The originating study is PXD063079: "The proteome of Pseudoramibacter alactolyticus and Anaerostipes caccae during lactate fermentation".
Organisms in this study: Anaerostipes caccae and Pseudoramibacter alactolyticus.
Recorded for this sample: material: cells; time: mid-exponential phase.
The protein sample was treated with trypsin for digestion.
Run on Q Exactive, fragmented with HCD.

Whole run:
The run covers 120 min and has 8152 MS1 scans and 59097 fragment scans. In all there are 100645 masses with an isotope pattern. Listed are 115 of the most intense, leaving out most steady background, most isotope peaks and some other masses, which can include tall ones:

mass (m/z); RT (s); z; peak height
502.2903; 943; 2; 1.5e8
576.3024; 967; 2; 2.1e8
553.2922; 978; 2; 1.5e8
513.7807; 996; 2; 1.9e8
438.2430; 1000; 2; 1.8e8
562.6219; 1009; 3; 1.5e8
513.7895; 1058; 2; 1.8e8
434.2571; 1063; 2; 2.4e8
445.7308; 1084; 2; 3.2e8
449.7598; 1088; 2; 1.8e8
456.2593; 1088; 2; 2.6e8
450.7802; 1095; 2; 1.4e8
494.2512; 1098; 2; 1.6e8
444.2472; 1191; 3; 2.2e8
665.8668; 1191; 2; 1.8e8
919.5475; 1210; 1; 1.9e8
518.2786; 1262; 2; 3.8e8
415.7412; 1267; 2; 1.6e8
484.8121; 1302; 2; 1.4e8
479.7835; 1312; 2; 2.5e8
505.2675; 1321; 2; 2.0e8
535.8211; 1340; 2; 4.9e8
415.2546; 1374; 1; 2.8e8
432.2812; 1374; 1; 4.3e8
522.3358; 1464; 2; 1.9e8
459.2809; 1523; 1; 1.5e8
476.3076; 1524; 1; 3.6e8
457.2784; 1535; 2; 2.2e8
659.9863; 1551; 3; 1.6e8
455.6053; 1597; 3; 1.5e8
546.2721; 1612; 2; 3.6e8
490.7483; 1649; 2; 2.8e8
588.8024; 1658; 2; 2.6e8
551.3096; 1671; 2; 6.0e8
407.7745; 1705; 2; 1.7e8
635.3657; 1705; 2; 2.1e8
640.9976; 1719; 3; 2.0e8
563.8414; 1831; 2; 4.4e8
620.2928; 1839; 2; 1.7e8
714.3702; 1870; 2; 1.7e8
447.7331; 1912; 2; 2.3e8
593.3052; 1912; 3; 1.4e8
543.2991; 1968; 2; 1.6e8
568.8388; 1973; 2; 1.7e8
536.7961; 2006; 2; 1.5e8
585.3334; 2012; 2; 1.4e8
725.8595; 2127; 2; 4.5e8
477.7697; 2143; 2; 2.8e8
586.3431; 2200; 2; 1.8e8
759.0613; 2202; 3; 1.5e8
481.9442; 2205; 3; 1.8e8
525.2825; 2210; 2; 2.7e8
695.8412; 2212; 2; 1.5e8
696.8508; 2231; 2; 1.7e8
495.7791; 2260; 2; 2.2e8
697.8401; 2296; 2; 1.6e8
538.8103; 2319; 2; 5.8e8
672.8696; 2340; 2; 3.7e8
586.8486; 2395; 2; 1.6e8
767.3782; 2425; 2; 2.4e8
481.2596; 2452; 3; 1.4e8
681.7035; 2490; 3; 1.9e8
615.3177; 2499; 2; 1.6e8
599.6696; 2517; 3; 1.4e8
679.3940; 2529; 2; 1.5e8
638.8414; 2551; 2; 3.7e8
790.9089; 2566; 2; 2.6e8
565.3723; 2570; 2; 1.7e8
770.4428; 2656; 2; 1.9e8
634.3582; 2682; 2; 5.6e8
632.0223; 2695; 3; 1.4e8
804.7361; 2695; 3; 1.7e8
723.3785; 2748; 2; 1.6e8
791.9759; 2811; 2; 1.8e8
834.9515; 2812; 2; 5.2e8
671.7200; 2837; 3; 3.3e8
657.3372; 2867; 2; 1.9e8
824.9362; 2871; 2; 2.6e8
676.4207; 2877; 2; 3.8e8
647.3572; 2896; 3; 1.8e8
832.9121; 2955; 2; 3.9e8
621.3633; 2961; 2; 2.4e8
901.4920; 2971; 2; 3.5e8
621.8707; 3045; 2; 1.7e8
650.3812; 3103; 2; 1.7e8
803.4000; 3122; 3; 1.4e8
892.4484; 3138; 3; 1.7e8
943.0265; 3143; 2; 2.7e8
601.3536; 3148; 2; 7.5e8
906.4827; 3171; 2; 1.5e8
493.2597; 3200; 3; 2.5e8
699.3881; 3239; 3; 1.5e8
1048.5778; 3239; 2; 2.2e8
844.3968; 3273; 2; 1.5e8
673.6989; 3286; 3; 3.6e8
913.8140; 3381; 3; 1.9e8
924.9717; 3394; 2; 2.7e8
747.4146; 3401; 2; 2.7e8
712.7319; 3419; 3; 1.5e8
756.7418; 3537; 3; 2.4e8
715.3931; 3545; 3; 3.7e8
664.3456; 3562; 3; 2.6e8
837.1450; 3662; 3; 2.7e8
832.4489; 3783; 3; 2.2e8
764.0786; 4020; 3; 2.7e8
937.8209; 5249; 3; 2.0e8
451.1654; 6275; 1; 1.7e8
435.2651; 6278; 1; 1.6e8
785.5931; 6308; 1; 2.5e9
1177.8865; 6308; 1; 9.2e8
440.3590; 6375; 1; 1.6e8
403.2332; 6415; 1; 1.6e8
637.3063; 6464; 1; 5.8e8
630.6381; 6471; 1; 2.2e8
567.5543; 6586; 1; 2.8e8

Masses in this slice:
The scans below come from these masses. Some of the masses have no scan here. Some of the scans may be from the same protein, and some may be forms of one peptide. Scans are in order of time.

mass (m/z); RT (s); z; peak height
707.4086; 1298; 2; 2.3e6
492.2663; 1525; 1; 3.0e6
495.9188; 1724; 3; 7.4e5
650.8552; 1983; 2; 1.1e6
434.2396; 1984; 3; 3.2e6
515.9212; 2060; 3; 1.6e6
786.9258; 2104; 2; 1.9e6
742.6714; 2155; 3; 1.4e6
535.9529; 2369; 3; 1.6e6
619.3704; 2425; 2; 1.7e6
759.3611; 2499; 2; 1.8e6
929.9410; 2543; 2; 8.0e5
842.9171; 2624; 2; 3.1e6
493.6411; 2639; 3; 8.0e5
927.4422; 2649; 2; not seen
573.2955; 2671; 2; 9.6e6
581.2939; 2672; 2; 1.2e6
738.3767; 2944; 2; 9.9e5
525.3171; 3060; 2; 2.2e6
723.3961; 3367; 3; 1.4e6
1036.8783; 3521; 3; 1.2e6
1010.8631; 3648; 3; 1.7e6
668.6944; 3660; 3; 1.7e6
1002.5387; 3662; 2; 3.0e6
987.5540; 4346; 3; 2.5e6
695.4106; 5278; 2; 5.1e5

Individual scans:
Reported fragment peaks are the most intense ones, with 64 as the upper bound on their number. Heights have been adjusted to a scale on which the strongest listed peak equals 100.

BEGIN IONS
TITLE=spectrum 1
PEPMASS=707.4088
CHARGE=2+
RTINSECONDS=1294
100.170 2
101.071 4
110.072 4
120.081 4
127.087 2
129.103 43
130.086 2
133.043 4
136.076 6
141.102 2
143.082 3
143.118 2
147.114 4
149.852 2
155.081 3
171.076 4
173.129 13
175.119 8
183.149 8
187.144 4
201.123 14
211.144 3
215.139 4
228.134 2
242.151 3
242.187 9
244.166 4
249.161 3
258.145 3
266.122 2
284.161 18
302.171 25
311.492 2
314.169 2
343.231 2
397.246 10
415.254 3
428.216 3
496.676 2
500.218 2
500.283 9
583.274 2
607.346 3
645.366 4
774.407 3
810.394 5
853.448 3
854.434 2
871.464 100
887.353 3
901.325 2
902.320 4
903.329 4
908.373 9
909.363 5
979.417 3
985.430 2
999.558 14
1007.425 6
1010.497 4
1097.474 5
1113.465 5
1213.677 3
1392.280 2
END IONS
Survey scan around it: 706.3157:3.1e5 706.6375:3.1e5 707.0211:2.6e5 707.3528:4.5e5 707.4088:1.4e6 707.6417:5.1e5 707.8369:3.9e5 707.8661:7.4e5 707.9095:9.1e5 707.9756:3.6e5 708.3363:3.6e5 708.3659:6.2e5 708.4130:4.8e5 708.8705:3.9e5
Fragment annotation:
173.129	a2
175.119	y1
187.144	int. IT-CO
201.123	b2
215.139	int. IT
242.151	int. GAI
242.187	int. LK
284.161	b3-H2O
302.171	b3
343.231	int. TLK
397.246	b4-H2O
415.254	b4
500.283	y10²⁺
607.346	y12²⁺
645.366	y7
774.407	y8
853.448	y9-H2O
854.434	y9-NH3
871.464	y9
999.558	y10
1213.677	y12
Best hit: SITLKPEGTAGAIR (0.99)
From: Histidine--tRNA ligase (hisS, B0MCP9, Anaerostipes caccae)

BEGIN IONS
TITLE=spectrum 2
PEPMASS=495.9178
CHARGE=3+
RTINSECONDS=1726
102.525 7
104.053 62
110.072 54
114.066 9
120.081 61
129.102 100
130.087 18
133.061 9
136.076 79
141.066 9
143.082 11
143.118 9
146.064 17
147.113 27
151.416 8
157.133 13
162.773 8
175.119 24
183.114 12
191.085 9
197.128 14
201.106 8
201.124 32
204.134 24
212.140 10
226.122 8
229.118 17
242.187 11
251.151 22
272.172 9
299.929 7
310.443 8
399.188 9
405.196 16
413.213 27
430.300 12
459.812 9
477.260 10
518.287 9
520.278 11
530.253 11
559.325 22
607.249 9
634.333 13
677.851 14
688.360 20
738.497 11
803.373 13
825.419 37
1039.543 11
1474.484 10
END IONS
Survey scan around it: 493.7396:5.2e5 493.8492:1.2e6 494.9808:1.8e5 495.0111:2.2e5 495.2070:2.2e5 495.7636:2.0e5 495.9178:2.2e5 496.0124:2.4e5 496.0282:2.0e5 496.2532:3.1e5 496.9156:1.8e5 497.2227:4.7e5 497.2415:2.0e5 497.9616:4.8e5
Fragment annotation:
104.053	imm. M
110.072	imm. H
175.119	y1
191.085	a2
413.213	y7²⁺
520.278	y9²⁺
559.325	y5
634.333	y11²⁺
677.851	y12²⁺
688.360	y6
825.419	y7
1039.543	y9
Best hit: MSDITLHEVEGVR (0.99)
From: inorganic diphosphatase (ANACAC_00651, B0MAS5, Anaerostipes caccae)

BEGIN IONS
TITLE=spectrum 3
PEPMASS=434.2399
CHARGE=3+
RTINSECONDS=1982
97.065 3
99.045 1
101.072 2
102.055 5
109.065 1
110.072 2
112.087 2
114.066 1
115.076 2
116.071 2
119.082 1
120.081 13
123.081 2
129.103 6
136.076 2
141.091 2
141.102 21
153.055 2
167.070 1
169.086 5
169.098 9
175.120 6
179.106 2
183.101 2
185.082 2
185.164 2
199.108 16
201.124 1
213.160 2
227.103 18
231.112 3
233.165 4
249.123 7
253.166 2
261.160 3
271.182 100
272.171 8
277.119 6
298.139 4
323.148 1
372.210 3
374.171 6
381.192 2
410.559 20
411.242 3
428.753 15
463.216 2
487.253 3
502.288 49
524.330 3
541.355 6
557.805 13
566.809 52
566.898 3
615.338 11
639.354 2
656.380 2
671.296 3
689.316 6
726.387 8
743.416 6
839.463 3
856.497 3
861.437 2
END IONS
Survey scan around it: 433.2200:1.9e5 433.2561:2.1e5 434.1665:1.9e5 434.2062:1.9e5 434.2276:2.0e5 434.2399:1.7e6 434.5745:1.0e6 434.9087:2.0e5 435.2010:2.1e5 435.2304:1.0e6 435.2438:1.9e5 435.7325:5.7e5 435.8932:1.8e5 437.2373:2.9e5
Fragment annotation:
102.055	imm. E
112.087	imm. R-NH3
120.081	imm. F
141.102	a2
169.098	b2
175.120	y1
199.108	int. PE-CO
201.124	int. LS
227.103	int. PE
233.165	int. FL-CO
249.123	int. EF-CO
261.160	int. FL
271.182	y4²⁺
272.171	y2
277.119	int. EF
298.139	b3
372.210	y6²⁺
374.171	int. PEF
410.559	y10³⁺
411.242	y3-NH3
428.753	y7²⁺
463.216	int. FLSD
487.253	int. PEFL
502.288	y8²⁺
524.330	y4-NH3
541.355	y4
557.805	y9-H2O²⁺
566.809	y9²⁺
615.338	y10²⁺
639.354	y5-NH3
656.380	y5
689.316	int. PEFLSD
726.387	y6-NH3
743.416	y6
839.463	y7-NH3
856.497	y7
Best hit: APEFLSDIRPR (0.99)
From: inorganic diphosphatase (ANACAC_00651, B0MAS5, Anaerostipes caccae)

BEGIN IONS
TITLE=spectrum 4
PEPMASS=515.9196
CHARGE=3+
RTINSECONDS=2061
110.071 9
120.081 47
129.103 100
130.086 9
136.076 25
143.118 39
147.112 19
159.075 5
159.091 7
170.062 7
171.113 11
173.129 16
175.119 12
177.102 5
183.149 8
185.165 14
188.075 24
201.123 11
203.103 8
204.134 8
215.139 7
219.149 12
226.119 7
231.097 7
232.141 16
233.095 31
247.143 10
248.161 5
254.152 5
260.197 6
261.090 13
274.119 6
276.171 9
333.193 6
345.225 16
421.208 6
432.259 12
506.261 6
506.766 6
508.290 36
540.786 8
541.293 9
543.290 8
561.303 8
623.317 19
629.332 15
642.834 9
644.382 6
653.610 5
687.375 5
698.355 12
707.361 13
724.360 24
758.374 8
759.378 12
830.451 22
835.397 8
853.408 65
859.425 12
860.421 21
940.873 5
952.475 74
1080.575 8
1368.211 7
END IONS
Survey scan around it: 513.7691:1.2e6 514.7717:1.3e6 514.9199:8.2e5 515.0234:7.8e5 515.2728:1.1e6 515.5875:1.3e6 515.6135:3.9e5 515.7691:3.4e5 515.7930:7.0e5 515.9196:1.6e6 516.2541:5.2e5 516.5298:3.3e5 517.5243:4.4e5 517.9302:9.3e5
Fragment annotation:
120.081	imm. F
136.076	imm. Y
143.118	int. LG-CO
171.113	int. LG
175.119	y1
203.103	int. ET-CO
231.097	int. ET
232.141	y2
233.095	a2
261.090	b2
276.171	int. FK
333.193	int. GFK
345.225	y3
432.259	int. GFKV
508.290	y4
540.786	y9²⁺
623.317	y5
642.834	y11²⁺
698.355	y12-H2O²⁺
707.361	y12²⁺
724.360	y6
835.397	y7-H2O
853.408	y7
952.475	y8
1080.575	y9
Best hit: MEGFKVETDYLGR as its M+1 isotope (0.99)
From: Histidine--tRNA ligase (hisS, B0MCP9, Anaerostipes caccae)

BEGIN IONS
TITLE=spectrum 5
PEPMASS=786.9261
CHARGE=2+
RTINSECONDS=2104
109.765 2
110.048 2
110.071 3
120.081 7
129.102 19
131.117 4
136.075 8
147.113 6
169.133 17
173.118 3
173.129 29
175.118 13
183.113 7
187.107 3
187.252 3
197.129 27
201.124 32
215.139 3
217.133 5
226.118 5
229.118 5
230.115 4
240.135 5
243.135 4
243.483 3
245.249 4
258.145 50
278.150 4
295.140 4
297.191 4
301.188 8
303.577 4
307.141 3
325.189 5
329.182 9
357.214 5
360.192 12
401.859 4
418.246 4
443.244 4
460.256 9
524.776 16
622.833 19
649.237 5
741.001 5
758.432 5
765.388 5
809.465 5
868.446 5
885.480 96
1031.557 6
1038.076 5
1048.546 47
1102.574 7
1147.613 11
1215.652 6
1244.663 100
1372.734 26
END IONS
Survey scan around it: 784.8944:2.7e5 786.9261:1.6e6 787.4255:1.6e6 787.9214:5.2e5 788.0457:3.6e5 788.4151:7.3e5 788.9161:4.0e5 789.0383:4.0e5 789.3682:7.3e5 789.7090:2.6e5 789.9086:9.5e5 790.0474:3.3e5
Fragment annotation:
136.075	imm. Y
169.133	int. PV-CO
173.129	a2
175.118	y1
183.113	b2-H2O
197.129	int. PV
201.124	b2
226.118	int. GAP
229.118	int. ID
240.135	b3-H2O
258.145	b3
301.188	a4
325.189	int. VGAP
329.182	b4
360.192	int. PVY
443.244	y8²⁺
460.256	y4
524.776	y9²⁺
622.833	y11²⁺
885.480	y8
1048.546	y9
1147.613	y10
1244.663	y11
1372.734	y13
Best hit: TVGAPVYPTNIGIDR (0.99)
From: 3-dehydroquinate synthase (ANACAC_02588, B0MG78, Anaerostipes caccae)

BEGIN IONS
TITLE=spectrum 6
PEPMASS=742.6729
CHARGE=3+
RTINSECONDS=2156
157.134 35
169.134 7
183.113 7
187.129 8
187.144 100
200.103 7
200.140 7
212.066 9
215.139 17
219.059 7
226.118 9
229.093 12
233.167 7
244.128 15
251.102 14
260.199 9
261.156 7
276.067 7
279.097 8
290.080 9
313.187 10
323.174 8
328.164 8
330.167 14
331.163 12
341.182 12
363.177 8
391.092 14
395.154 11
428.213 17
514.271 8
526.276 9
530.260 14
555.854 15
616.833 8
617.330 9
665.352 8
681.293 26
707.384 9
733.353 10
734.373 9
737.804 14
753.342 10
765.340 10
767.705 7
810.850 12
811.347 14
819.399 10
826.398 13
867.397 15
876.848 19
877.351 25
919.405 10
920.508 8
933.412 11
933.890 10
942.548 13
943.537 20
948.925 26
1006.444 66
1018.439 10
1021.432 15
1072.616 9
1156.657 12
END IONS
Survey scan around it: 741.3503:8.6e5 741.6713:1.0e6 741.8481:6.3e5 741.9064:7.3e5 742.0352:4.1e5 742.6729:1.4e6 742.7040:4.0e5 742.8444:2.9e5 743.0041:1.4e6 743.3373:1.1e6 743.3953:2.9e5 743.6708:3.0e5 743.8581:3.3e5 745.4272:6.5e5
Fragment annotation:
187.144	a2
215.139	b2
260.199	y2
330.167	b3
665.352	y5
753.342	y11²⁺
810.850	y12²⁺
811.347	y12²⁺+i
867.397	y13²⁺
919.405	b14²⁺
948.925	y14²⁺
1006.444	y15²⁺
Best hit: TIDYLDEEC(+57.02)REHFEELK (0.99)
From: Histidine--tRNA ligase (hisS, B0MCP9, Anaerostipes caccae)

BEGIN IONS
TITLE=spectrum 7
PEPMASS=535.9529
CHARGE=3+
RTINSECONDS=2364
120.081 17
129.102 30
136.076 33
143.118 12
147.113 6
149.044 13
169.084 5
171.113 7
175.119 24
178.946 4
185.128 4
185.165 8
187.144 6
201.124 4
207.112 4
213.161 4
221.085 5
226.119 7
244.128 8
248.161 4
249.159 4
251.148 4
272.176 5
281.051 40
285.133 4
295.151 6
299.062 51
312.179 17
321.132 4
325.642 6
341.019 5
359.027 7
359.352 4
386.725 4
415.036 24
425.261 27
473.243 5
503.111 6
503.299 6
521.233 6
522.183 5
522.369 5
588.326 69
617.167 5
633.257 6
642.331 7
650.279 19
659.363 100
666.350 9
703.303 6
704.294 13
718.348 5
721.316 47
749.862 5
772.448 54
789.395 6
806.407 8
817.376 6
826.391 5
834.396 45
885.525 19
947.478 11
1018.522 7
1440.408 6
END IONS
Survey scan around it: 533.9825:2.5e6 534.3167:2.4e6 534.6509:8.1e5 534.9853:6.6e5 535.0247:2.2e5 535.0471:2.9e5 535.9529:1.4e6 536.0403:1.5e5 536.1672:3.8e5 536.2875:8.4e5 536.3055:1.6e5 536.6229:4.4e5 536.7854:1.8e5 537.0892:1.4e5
Fragment annotation:
136.076	imm. Y
175.119	y1
185.128	int. AL
226.119	b2-H2O
244.128	b2
251.148	int. LH
295.151	y2-NH3
312.179	y2
325.642	b5²⁺
386.725	y6²⁺
425.261	y3
521.233	b4
522.183	int. DYNE
588.326	y4
633.257	b5-NH3
642.331	y5-NH3
650.279	b5
659.363	y5
703.303	b6-H2O
704.294	b6-NH3
721.316	b6
772.448	y6
806.407	a7
817.376	b7-NH3
834.396	b7
885.525	y7
947.478	b8
1018.522	b9
Best hit: KDYNEALLAYLHR (0.99)
From: Histidine--tRNA ligase (hisS, B0MCP9, Anaerostipes caccae)

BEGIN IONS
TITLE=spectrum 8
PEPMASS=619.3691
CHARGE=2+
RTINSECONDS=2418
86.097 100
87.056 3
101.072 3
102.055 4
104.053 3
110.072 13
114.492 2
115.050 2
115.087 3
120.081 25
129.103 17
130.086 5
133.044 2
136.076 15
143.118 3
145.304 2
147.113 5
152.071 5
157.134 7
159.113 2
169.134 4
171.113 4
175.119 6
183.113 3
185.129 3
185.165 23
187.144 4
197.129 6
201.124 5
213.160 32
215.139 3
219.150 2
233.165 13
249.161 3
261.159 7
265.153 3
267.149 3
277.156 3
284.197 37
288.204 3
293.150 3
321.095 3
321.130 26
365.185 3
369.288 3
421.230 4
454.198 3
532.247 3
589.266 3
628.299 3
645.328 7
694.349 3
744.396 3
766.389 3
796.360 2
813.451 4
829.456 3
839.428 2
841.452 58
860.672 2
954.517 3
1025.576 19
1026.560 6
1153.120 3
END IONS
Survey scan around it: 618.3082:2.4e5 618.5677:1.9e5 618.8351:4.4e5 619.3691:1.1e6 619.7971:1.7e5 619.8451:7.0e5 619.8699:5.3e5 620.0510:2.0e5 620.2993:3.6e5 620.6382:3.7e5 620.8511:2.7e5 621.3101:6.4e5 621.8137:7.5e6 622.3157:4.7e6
Fragment annotation:
86.097	imm. L/I
87.056	imm. N
102.055	imm. E
143.118	int. VA-CO
157.134	int. AL-CO
169.134	int. PV-CO
171.113	int. VA
175.119	y1
185.129	int. AL
185.165	a2
197.129	int. PV
213.160	b2
284.197	b3
421.230	y7²⁺
532.247	y4
628.299	y5-NH3
645.328	y5
744.396	y6
841.452	y7
1025.576	y9
Best hit: LVALPVLENNR (0.99)
From: inorganic diphosphatase (ANACAC_00651, B0MAS5, Anaerostipes caccae)

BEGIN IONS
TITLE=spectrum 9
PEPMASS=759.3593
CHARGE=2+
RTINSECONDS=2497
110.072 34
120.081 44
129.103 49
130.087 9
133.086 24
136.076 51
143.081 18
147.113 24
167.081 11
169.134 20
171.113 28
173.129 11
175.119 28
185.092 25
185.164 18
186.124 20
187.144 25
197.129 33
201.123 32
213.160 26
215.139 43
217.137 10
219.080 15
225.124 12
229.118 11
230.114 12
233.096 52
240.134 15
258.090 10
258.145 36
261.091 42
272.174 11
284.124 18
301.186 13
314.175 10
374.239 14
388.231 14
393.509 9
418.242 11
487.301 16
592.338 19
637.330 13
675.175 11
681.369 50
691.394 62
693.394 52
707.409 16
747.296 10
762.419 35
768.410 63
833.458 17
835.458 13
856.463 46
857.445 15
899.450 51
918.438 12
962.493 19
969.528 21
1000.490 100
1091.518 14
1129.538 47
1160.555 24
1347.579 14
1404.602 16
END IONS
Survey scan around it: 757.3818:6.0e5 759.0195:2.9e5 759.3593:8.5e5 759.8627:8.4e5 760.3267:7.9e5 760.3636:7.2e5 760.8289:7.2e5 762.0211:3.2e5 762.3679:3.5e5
Fragment annotation:
120.081	imm. F
136.076	imm. Y
171.113	b2
175.119	y1
240.134	b3-H2O
258.145	b3
681.369	y5
768.410	y6
899.450	y7
1000.490	y8
1129.538	y9
Best hit: LGSMETMSPVYFR (0.99)
From: inorganic diphosphatase (ANACAC_00651, B0MAS5, Anaerostipes caccae)

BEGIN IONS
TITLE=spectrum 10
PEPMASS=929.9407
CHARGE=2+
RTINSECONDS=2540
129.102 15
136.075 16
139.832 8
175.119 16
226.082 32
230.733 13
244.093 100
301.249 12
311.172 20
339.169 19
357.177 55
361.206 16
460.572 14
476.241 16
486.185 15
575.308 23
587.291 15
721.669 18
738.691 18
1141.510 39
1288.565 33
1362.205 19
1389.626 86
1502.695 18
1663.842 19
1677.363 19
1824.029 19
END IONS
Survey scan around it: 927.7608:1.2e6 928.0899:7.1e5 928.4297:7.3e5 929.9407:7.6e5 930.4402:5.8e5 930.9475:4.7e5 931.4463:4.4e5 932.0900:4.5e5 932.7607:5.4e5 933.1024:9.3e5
Fragment annotation:
129.102	y1-H2O
136.075	imm. Y
226.082	b2-H2O
244.093	b2
339.169	b3-H2O
357.177	b3
361.206	y3
476.241	y4
575.308	y5
1141.510	y10
1288.565	y11
1389.626	y12
1502.695	y13
Best hit: ENIITFSSNDYVDDVK (0.99)
From: inorganic diphosphatase (ANACAC_00651, B0MAS5, Anaerostipes caccae)

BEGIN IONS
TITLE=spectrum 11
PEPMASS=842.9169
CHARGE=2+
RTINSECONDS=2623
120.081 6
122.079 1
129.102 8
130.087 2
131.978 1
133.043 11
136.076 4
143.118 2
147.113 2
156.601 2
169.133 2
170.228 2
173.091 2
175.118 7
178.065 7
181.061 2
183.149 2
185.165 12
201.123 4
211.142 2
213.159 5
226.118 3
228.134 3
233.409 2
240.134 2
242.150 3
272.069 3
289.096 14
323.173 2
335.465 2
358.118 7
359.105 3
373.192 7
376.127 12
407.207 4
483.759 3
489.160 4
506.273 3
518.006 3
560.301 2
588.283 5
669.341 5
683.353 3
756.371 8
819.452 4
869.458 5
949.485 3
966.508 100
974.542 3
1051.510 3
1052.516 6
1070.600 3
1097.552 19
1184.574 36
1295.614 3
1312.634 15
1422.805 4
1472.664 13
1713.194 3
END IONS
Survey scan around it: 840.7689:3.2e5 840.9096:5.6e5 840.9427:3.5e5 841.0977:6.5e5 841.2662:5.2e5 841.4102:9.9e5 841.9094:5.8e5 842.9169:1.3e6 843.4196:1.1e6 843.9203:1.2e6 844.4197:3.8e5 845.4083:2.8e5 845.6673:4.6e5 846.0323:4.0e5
Fragment annotation:
133.043	imm. C(cam)
136.076	imm. Y
175.118	y1
183.149	int. PI-CO
185.165	a2
201.123	int. IS
211.142	int. PI
213.159	b2
289.096	int. C(+57.02)Q
358.118	int. C(+57.02)QS-H2O
373.192	b3
376.127	int. C(+57.02)QS
407.207	y3
483.759	y8²⁺
506.273	y4
588.283	b5
669.341	y5
756.371	y6
869.458	y7
949.485	y8-NH3
966.508	y8
1097.552	y9
1184.574	y10
1295.614	y11-NH3
1312.634	y11
1472.664	y12
Best hit: LVC(+57.02)QSMPISYVMTR (0.99)
From: inorganic diphosphatase (ANACAC_00651, B0MAS5, Anaerostipes caccae)

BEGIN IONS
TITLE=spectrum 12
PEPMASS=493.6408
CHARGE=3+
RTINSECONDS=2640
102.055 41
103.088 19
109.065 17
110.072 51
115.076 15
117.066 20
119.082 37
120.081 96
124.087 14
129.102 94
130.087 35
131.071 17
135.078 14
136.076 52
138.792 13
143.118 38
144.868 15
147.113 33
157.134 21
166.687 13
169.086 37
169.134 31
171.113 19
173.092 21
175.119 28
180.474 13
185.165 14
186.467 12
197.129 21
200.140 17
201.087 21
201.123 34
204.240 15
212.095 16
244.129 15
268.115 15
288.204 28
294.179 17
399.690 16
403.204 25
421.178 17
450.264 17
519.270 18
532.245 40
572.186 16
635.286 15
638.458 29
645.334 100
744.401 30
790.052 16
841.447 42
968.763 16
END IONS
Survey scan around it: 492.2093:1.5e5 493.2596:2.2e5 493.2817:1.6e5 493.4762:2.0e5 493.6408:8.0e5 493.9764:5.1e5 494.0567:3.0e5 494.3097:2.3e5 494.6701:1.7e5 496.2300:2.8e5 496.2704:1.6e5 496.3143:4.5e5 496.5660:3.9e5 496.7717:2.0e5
Compared with scan 8, this peptide measures about 241.18 Da heavier. Recurring here: that scan's y1, y4, y5, y6 and y7.
Fragment annotation:
102.055	imm. E
169.134	b3-H2O²⁺
175.119	y1
403.204	y3
532.245	y4
638.458	b6
645.334	y5
744.401	y6
841.447	y7
Best hit: LKLVALPVLENNR (0.99)
From: inorganic diphosphatase (ANACAC_00651, B0MAS5, Anaerostipes caccae)

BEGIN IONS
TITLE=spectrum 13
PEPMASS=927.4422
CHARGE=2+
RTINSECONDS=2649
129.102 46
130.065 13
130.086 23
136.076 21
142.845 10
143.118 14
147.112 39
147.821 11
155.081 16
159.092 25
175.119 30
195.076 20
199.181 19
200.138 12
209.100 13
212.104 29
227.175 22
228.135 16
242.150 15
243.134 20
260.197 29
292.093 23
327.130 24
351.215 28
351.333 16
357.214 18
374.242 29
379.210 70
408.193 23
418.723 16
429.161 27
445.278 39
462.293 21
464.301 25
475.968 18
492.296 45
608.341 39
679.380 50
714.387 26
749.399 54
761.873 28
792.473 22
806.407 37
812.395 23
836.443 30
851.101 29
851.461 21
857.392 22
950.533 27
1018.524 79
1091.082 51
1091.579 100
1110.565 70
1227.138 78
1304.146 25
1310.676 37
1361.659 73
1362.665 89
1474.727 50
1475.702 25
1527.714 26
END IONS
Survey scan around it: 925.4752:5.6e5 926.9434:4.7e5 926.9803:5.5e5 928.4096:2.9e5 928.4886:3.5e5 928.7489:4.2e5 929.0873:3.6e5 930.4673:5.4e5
Fragment annotation:
129.102	y1-H2O
130.086	y1-NH3
136.076	imm. Y
147.112	y1
195.076	b2-NH3
212.104	b2
260.197	y2
327.130	b3
357.214	y3-NH3
374.242	y3
429.161	int. PDTD
445.278	y4
608.341	y5
679.380	y6
792.473	y7
812.395	y15-H2O²⁺
950.533	y9
1110.565	y10
1310.676	y12
Best hit: NPDTDSIC(+57.02)SAIAYANLK as its M+1 isotope (0.99)
From: inorganic diphosphatase (ANACAC_00651, B0MAS5, Anaerostipes caccae)

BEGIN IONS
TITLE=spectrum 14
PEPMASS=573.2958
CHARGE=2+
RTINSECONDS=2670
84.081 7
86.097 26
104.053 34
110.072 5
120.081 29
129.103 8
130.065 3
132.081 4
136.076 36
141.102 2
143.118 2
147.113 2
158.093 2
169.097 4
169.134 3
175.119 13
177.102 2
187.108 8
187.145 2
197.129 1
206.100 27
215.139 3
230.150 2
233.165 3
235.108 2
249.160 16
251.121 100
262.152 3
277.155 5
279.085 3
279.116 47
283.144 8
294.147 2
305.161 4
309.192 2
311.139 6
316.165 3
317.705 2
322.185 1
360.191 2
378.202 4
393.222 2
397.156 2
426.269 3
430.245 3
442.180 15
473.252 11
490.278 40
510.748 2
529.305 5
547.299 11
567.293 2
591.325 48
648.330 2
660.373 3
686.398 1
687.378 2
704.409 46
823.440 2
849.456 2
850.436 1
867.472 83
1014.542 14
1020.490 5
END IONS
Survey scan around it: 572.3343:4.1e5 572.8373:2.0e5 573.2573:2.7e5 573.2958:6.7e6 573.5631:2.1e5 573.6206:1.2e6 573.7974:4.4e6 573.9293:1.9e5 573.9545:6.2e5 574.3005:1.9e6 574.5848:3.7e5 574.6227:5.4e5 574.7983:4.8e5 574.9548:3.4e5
Fragment annotation:
86.097	imm. L/I
104.053	imm. M
120.081	imm. F
136.076	imm. Y
141.102	int. PA-CO
158.093	y1-NH3
169.097	int. PA
175.119	y1
187.145	int. IT-CO
197.129	int. IT-H2O
215.139	int. IT
249.160	int. YI-CO
251.121	a2
277.155	int. YI
279.116	b2
283.144	int. FY-CO
305.161	y2-NH3
311.139	int. FY
316.165	int. PAF
322.185	y2
360.191	int. YIT-H2O
378.202	int. YIT
393.222	y3
442.180	b3
473.252	y4-NH3
490.278	y4
591.325	y5
686.398	y6-H2O
687.378	y6-NH3
704.409	y6
849.456	y7-H2O
867.472	y7
1014.542	y8
Best hit: MFYITPAFR (0.99)
From: Histidine--tRNA ligase (hisS, B0MCP9, Anaerostipes caccae)

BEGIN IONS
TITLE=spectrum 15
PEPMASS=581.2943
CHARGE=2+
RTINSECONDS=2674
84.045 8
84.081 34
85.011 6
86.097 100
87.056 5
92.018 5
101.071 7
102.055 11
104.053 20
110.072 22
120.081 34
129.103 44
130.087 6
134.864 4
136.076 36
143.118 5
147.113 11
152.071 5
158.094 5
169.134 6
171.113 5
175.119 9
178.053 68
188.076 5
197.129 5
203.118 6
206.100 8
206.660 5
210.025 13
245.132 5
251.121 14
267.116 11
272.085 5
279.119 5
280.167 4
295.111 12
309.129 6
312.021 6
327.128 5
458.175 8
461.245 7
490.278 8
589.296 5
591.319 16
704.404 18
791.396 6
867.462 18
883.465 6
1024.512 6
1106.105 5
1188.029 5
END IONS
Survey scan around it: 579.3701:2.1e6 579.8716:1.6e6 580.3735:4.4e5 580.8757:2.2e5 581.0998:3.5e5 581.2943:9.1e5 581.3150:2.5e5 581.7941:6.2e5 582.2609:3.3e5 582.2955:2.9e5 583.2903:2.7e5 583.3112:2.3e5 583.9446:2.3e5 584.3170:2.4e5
Compared with scan 14, this peptide measures about 16.00 Da heavier. Recurring here: scan 14's y1, y4, y5 and y6. Shifted by that mass: scan 14's b2 to 295.111, b3 to 458.175.
Fragment annotation:
86.097	imm. L/I
104.053	imm. M
120.081	imm. F
136.076	imm. Y
158.094	y1-NH3
175.119	y1
267.116	a2
295.111	b2
458.175	b3
490.278	y4
591.319	y5
704.404	y6
Best hit: M(+15.99)FYITPAFR (0.99)
From: Histidine--tRNA ligase (hisS, B0MCP9, Anaerostipes caccae)

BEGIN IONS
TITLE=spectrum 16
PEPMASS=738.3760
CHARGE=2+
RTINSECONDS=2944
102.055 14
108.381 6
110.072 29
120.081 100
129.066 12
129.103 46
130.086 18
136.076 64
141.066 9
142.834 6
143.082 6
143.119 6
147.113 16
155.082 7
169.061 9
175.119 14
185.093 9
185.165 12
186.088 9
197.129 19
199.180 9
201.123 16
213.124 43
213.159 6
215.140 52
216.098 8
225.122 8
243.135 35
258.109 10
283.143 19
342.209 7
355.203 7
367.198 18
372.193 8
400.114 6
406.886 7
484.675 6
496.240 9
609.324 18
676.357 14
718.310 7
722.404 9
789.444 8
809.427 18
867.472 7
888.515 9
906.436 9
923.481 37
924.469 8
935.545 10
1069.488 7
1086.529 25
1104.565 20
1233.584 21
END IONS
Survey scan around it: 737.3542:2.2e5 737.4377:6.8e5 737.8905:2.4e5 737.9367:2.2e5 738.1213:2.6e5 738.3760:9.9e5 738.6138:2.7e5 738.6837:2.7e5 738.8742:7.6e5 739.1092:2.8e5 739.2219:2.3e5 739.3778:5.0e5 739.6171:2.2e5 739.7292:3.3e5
Fragment annotation:
102.055	a1
120.081	imm. F
129.103	y1-H2O
130.086	y1-NH3
136.076	imm. Y
147.113	y1
201.123	int. SI
215.140	a2
225.122	b2-H2O
243.135	b2
367.198	y3
372.193	b3-H2O
496.240	y4
609.324	y5
722.404	y6
923.481	y8
Best hit: ELFYNSILEGYK (0.99)
From: 3-dehydroquinate synthase (ANACAC_02588, B0MG78, Anaerostipes caccae)

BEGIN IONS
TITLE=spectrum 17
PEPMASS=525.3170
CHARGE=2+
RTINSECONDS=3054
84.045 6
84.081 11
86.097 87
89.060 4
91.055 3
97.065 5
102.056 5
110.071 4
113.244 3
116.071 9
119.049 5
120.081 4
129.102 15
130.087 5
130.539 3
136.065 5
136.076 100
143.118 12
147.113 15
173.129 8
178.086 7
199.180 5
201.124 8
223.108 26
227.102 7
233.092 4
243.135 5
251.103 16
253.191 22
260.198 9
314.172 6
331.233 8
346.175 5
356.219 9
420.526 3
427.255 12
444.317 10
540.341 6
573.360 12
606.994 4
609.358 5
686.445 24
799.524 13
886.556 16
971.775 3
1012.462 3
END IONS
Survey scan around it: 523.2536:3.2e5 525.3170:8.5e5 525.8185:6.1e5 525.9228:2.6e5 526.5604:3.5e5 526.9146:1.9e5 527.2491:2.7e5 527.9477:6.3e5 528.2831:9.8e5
Fragment annotation:
84.045	imm. E-H2O
84.081	imm. K-NH3
86.097	imm. L/I
102.056	imm. E
129.102	y1-H2O
130.087	y1-NH3
136.076	imm. Y
147.113	y1
173.129	int. SI-CO
201.124	int. SI
223.108	a2
233.092	b2-H2O
243.135	int. LE
251.103	b2
260.198	y2
314.172	int. ELA
331.233	y3
346.175	b3-H2O
356.219	int. ILE
427.255	int. LELA
444.317	y4
573.360	y5
686.445	y6
799.524	y7
886.556	y8
Best hit: YSILELALK (0.99)
From: 3-dehydroquinate synthase (ANACAC_02588, B0MG78, Anaerostipes caccae)

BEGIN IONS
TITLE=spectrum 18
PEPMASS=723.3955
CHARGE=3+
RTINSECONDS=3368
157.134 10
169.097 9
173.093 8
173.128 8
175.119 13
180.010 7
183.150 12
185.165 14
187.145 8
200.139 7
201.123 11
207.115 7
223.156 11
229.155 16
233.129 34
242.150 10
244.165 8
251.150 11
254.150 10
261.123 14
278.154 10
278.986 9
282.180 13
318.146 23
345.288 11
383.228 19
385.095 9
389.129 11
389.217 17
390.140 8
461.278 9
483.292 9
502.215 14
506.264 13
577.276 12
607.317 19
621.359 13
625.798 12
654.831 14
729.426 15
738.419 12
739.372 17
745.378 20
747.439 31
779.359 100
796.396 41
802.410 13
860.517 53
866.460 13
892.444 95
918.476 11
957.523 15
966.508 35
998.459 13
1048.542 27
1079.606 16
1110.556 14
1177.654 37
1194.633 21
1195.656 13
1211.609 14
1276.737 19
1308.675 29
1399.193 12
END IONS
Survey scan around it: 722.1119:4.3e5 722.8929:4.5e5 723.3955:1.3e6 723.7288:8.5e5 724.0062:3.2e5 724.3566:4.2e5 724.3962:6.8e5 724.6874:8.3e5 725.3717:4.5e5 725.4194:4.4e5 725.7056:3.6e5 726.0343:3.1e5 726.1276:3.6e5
Fragment annotation:
173.093	int. AT
173.128	int. IS-CO
201.123	int. IS
261.123	y2-NH3
278.154	y2
318.146	int. PYG
383.228	int. ATLP
389.129	int. GDTD
506.264	y4
607.317	y5
654.831	y12²⁺
729.426	b7-H2O
747.439	b7
779.359	y7
860.517	b8
892.444	y8
1048.542	y10
1177.654	b11
1211.609	y11
1276.737	b12
1308.675	y12
Best hit: KISFVATLPYGVIGDTDIMK (0.99)
From: 3-dehydroquinate synthase (ANACAC_02588, B0MG78, Anaerostipes caccae)

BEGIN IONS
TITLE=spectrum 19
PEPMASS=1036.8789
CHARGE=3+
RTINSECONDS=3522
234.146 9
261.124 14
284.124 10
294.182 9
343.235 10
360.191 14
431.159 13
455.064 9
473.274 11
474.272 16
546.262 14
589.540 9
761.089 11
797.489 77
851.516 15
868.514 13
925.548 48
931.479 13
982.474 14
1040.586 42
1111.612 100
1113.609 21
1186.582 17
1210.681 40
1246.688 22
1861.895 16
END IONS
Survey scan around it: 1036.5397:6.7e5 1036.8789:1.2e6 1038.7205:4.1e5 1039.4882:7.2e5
Fragment annotation:
261.124	int. PY
294.182	y5²⁺
343.235	b3
360.191	int. PYV
431.159	int. PSMD
473.274	int. IPYV
474.272	y4
797.489	y7
925.548	y9
1040.586	y10
1111.612	y11
1210.681	y12
1246.688	b11
Best hit: TKIPYVIVC(+57.02)TAPSMDGYVADGAPLILEGR as its M+2 isotope (0.90)
From: 3-dehydroquinate synthase (ANACAC_02588, B0MG78, Anaerostipes caccae)

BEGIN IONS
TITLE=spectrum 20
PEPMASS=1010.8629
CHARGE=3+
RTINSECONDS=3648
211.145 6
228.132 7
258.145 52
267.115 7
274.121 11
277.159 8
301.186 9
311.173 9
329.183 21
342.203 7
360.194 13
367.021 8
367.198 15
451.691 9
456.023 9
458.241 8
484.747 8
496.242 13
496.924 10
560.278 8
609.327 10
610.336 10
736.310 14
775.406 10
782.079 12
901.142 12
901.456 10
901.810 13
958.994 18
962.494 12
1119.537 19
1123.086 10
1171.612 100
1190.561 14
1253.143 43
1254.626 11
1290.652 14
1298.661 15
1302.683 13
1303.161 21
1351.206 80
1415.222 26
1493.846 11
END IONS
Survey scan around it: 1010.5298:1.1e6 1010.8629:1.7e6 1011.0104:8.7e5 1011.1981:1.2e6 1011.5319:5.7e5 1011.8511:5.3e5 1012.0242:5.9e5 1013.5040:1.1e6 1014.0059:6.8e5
Fragment annotation:
258.145	b3
301.186	a4
311.173	b4-H2O
329.183	b4
360.194	int. PVY
367.198	y3
496.242	y4
609.327	y5
610.336	y5+i
958.994	y16²⁺
1123.086	y19²⁺
1171.612	y20²⁺
1253.143	y21²⁺
1302.683	y22²⁺
1351.206	y23²⁺
1415.222	y25²⁺
Best hit: TVGAPVYPTNIGIDRELFYNSILEGYK as its M+1 isotope (0.90)
From: 3-dehydroquinate synthase (ANACAC_02588, B0MG78, Anaerostipes caccae)

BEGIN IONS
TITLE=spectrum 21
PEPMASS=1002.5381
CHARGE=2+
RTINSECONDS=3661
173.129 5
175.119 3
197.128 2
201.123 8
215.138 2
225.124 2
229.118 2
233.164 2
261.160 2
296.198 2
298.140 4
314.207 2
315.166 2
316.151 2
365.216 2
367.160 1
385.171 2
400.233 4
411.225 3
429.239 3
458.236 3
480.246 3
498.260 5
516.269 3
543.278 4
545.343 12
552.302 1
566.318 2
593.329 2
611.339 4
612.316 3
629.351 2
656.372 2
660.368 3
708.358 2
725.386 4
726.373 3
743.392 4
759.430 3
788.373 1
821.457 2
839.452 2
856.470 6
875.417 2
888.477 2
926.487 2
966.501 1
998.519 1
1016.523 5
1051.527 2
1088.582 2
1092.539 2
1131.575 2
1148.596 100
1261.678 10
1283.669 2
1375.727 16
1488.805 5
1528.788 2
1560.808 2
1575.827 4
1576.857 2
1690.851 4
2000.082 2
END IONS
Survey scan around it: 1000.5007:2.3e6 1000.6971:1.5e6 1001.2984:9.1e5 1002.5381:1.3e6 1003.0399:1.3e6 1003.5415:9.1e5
Fragment annotation:
173.129	a2
175.119	y1
201.123	b2
229.118	int. LD
296.198	b3-H2O
298.140	int. LDS-H2O
314.207	b3
315.166	int. SLN
316.151	int. LDS
411.225	b4-H2O
429.239	b4
498.260	b5-H2O
516.269	b5
545.343	y5
611.339	b6-H2O
629.351	b6
660.368	y6
725.386	b7-H2O
726.373	b7-NH3
743.392	b7
759.430	y7
839.452	b8-NH3
856.470	b8
888.477	y8
1051.527	y9
1131.575	y10-NH3
1148.596	y10
1261.678	y11
1375.727	y12
1488.805	y13
1575.827	y14
1690.851	y15
Best hit: SLLDSLNIPYEVDTGIVR (0.99)
From: Histidine--tRNA ligase (hisS, B0MCP9, Anaerostipes caccae)

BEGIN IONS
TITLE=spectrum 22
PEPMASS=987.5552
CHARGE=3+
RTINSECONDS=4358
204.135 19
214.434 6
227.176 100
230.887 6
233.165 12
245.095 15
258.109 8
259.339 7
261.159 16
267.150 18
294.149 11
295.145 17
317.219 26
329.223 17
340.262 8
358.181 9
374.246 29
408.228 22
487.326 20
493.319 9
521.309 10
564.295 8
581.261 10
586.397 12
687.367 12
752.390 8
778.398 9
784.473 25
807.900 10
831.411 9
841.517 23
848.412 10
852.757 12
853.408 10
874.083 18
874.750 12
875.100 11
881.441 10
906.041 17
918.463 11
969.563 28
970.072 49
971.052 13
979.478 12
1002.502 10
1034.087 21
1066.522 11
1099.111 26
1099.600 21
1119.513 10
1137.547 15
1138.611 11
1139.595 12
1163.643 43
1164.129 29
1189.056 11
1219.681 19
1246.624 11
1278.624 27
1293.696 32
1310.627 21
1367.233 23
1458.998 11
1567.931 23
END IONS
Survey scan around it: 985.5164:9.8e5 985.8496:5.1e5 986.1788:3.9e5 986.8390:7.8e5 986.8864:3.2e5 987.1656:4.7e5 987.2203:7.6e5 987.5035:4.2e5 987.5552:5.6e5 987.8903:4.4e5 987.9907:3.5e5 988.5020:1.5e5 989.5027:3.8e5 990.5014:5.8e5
Fragment annotation:
204.135	y2
227.176	b2
258.109	int. EGA
317.219	y3
374.246	b3
408.228	int. LFF
487.326	y5
493.319	a4
521.309	b4
586.397	y6
784.473	y15²⁺
969.563	y19²⁺
970.072	y19²⁺+i
1034.087	y20²⁺
1219.681	y23²⁺
1278.624	b11
1567.931	y15
Best hit: ILFFLEEEGAELPAGRPLNLYVGILGK as its M+2 isotope (0.90)
From: Histidine--tRNA ligase (hisS, B0MCP9, Anaerostipes caccae)

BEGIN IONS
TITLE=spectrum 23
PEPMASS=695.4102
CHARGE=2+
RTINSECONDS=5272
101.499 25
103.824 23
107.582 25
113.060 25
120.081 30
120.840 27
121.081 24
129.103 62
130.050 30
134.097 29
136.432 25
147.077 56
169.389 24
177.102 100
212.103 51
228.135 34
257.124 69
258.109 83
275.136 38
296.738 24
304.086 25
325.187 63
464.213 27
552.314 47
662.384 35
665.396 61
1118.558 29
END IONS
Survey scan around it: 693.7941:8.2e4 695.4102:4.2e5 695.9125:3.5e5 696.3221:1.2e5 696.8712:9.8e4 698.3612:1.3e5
Fragment annotation:
130.050	y1-NH3
147.077	y1
257.124	y2-H2O
258.109	y2-NH3
275.136	y2
325.187	int. IPN
552.314	int. PNILN
662.384	b6
665.396	int. PNILNI
Best hit: (-17.03)-QLIPNILNIIQQ (0.90)
From: inorganic diphosphatase (ANACAC_00651, B0MAS5, Anaerostipes caccae)

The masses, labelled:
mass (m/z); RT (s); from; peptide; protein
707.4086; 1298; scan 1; SITLKPEGTAGAIR; hisS
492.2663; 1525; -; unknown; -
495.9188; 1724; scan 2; MSDITLHEVEGVR; inorganic diphosphatase (B0MAS5)
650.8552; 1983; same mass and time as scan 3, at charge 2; APEFLSDIRPR; inorganic diphosphatase (B0MAS5)
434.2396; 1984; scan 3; APEFLSDIRPR; inorganic diphosphatase (B0MAS5)
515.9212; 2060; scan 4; MEGFKVETDYLGR as its M+1 isotope; hisS
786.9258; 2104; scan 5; TVGAPVYPTNIGIDR; 3-dehydroquinate synthase (B0MG78)
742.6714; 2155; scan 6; TIDYLDEEC(+57.02)REHFEELK; hisS
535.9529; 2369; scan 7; KDYNEALLAYLHR; hisS
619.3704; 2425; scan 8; LVALPVLENNR; inorganic diphosphatase (B0MAS5)
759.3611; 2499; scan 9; LGSMETMSPVYFR; inorganic diphosphatase (B0MAS5)
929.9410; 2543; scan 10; ENIITFSSNDYVDDVK; inorganic diphosphatase (B0MAS5)
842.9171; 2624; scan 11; LVC(+57.02)QSMPISYVMTR; inorganic diphosphatase (B0MAS5)
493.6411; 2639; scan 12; LKLVALPVLENNR; inorganic diphosphatase (B0MAS5)
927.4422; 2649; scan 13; NPDTDSIC(+57.02)SAIAYANLK as its M+1 isotope; inorganic diphosphatase (B0MAS5)
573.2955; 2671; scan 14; MFYITPAFR; hisS
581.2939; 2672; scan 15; M(+15.99)FYITPAFR; hisS
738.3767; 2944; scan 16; ELFYNSILEGYK; 3-dehydroquinate synthase (B0MG78)
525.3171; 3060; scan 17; YSILELALK; 3-dehydroquinate synthase (B0MG78)
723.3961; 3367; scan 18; KISFVATLPYGVIGDTDIMK; 3-dehydroquinate synthase (B0MG78)
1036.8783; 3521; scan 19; TKIPYVIVC(+57.02)TAPSMDGYVADGAPLILEGR as its M+2 isotope; 3-dehydroquinate synthase (B0MG78)
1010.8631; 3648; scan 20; TVGAPVYPTNIGIDRELFYNSILEGYK as its M+1 isotope; 3-dehydroquinate synthase (B0MG78)
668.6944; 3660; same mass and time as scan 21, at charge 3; SLLDSLNIPYEVDTGIVR; hisS
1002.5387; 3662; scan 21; SLLDSLNIPYEVDTGIVR; hisS
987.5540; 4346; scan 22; ILFFLEEEGAELPAGRPLNLYVGILGK as its M+2 isotope; hisS
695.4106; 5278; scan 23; (-17.03)-QLIPNILNIIQQ; inorganic diphosphatase (B0MAS5)

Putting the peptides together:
- Scans 1, 4, 6, 7, 14, 15, 21 and 22: 7 peptides of Histidine--tRNA ligase (hisS, B0MCP9, Anaerostipes caccae). These scans cover residues 59-72, 88-96, 157-169, 207-241, 292-318 and 333-345 of its 397 residues.
- Scans 2, 3, 8, 9, 10, 11, 12, 13 and 23: 9 peptides of inorganic diphosphatase (ANACAC_00651, B0MAS5, Anaerostipes caccae). These scans cover residues 11-27, 58-81, 96-108, 239-268, 334-346 and 533-544 of its 544 residues.
- Scans 5, 16, 17, 18, 19 and 20: 6 peptides of 3-dehydroquinate synthase (ANACAC_02588, B0MG78, Anaerostipes caccae). These scans cover residues 133-181, 336-362 and 367-375 of its 392 residues.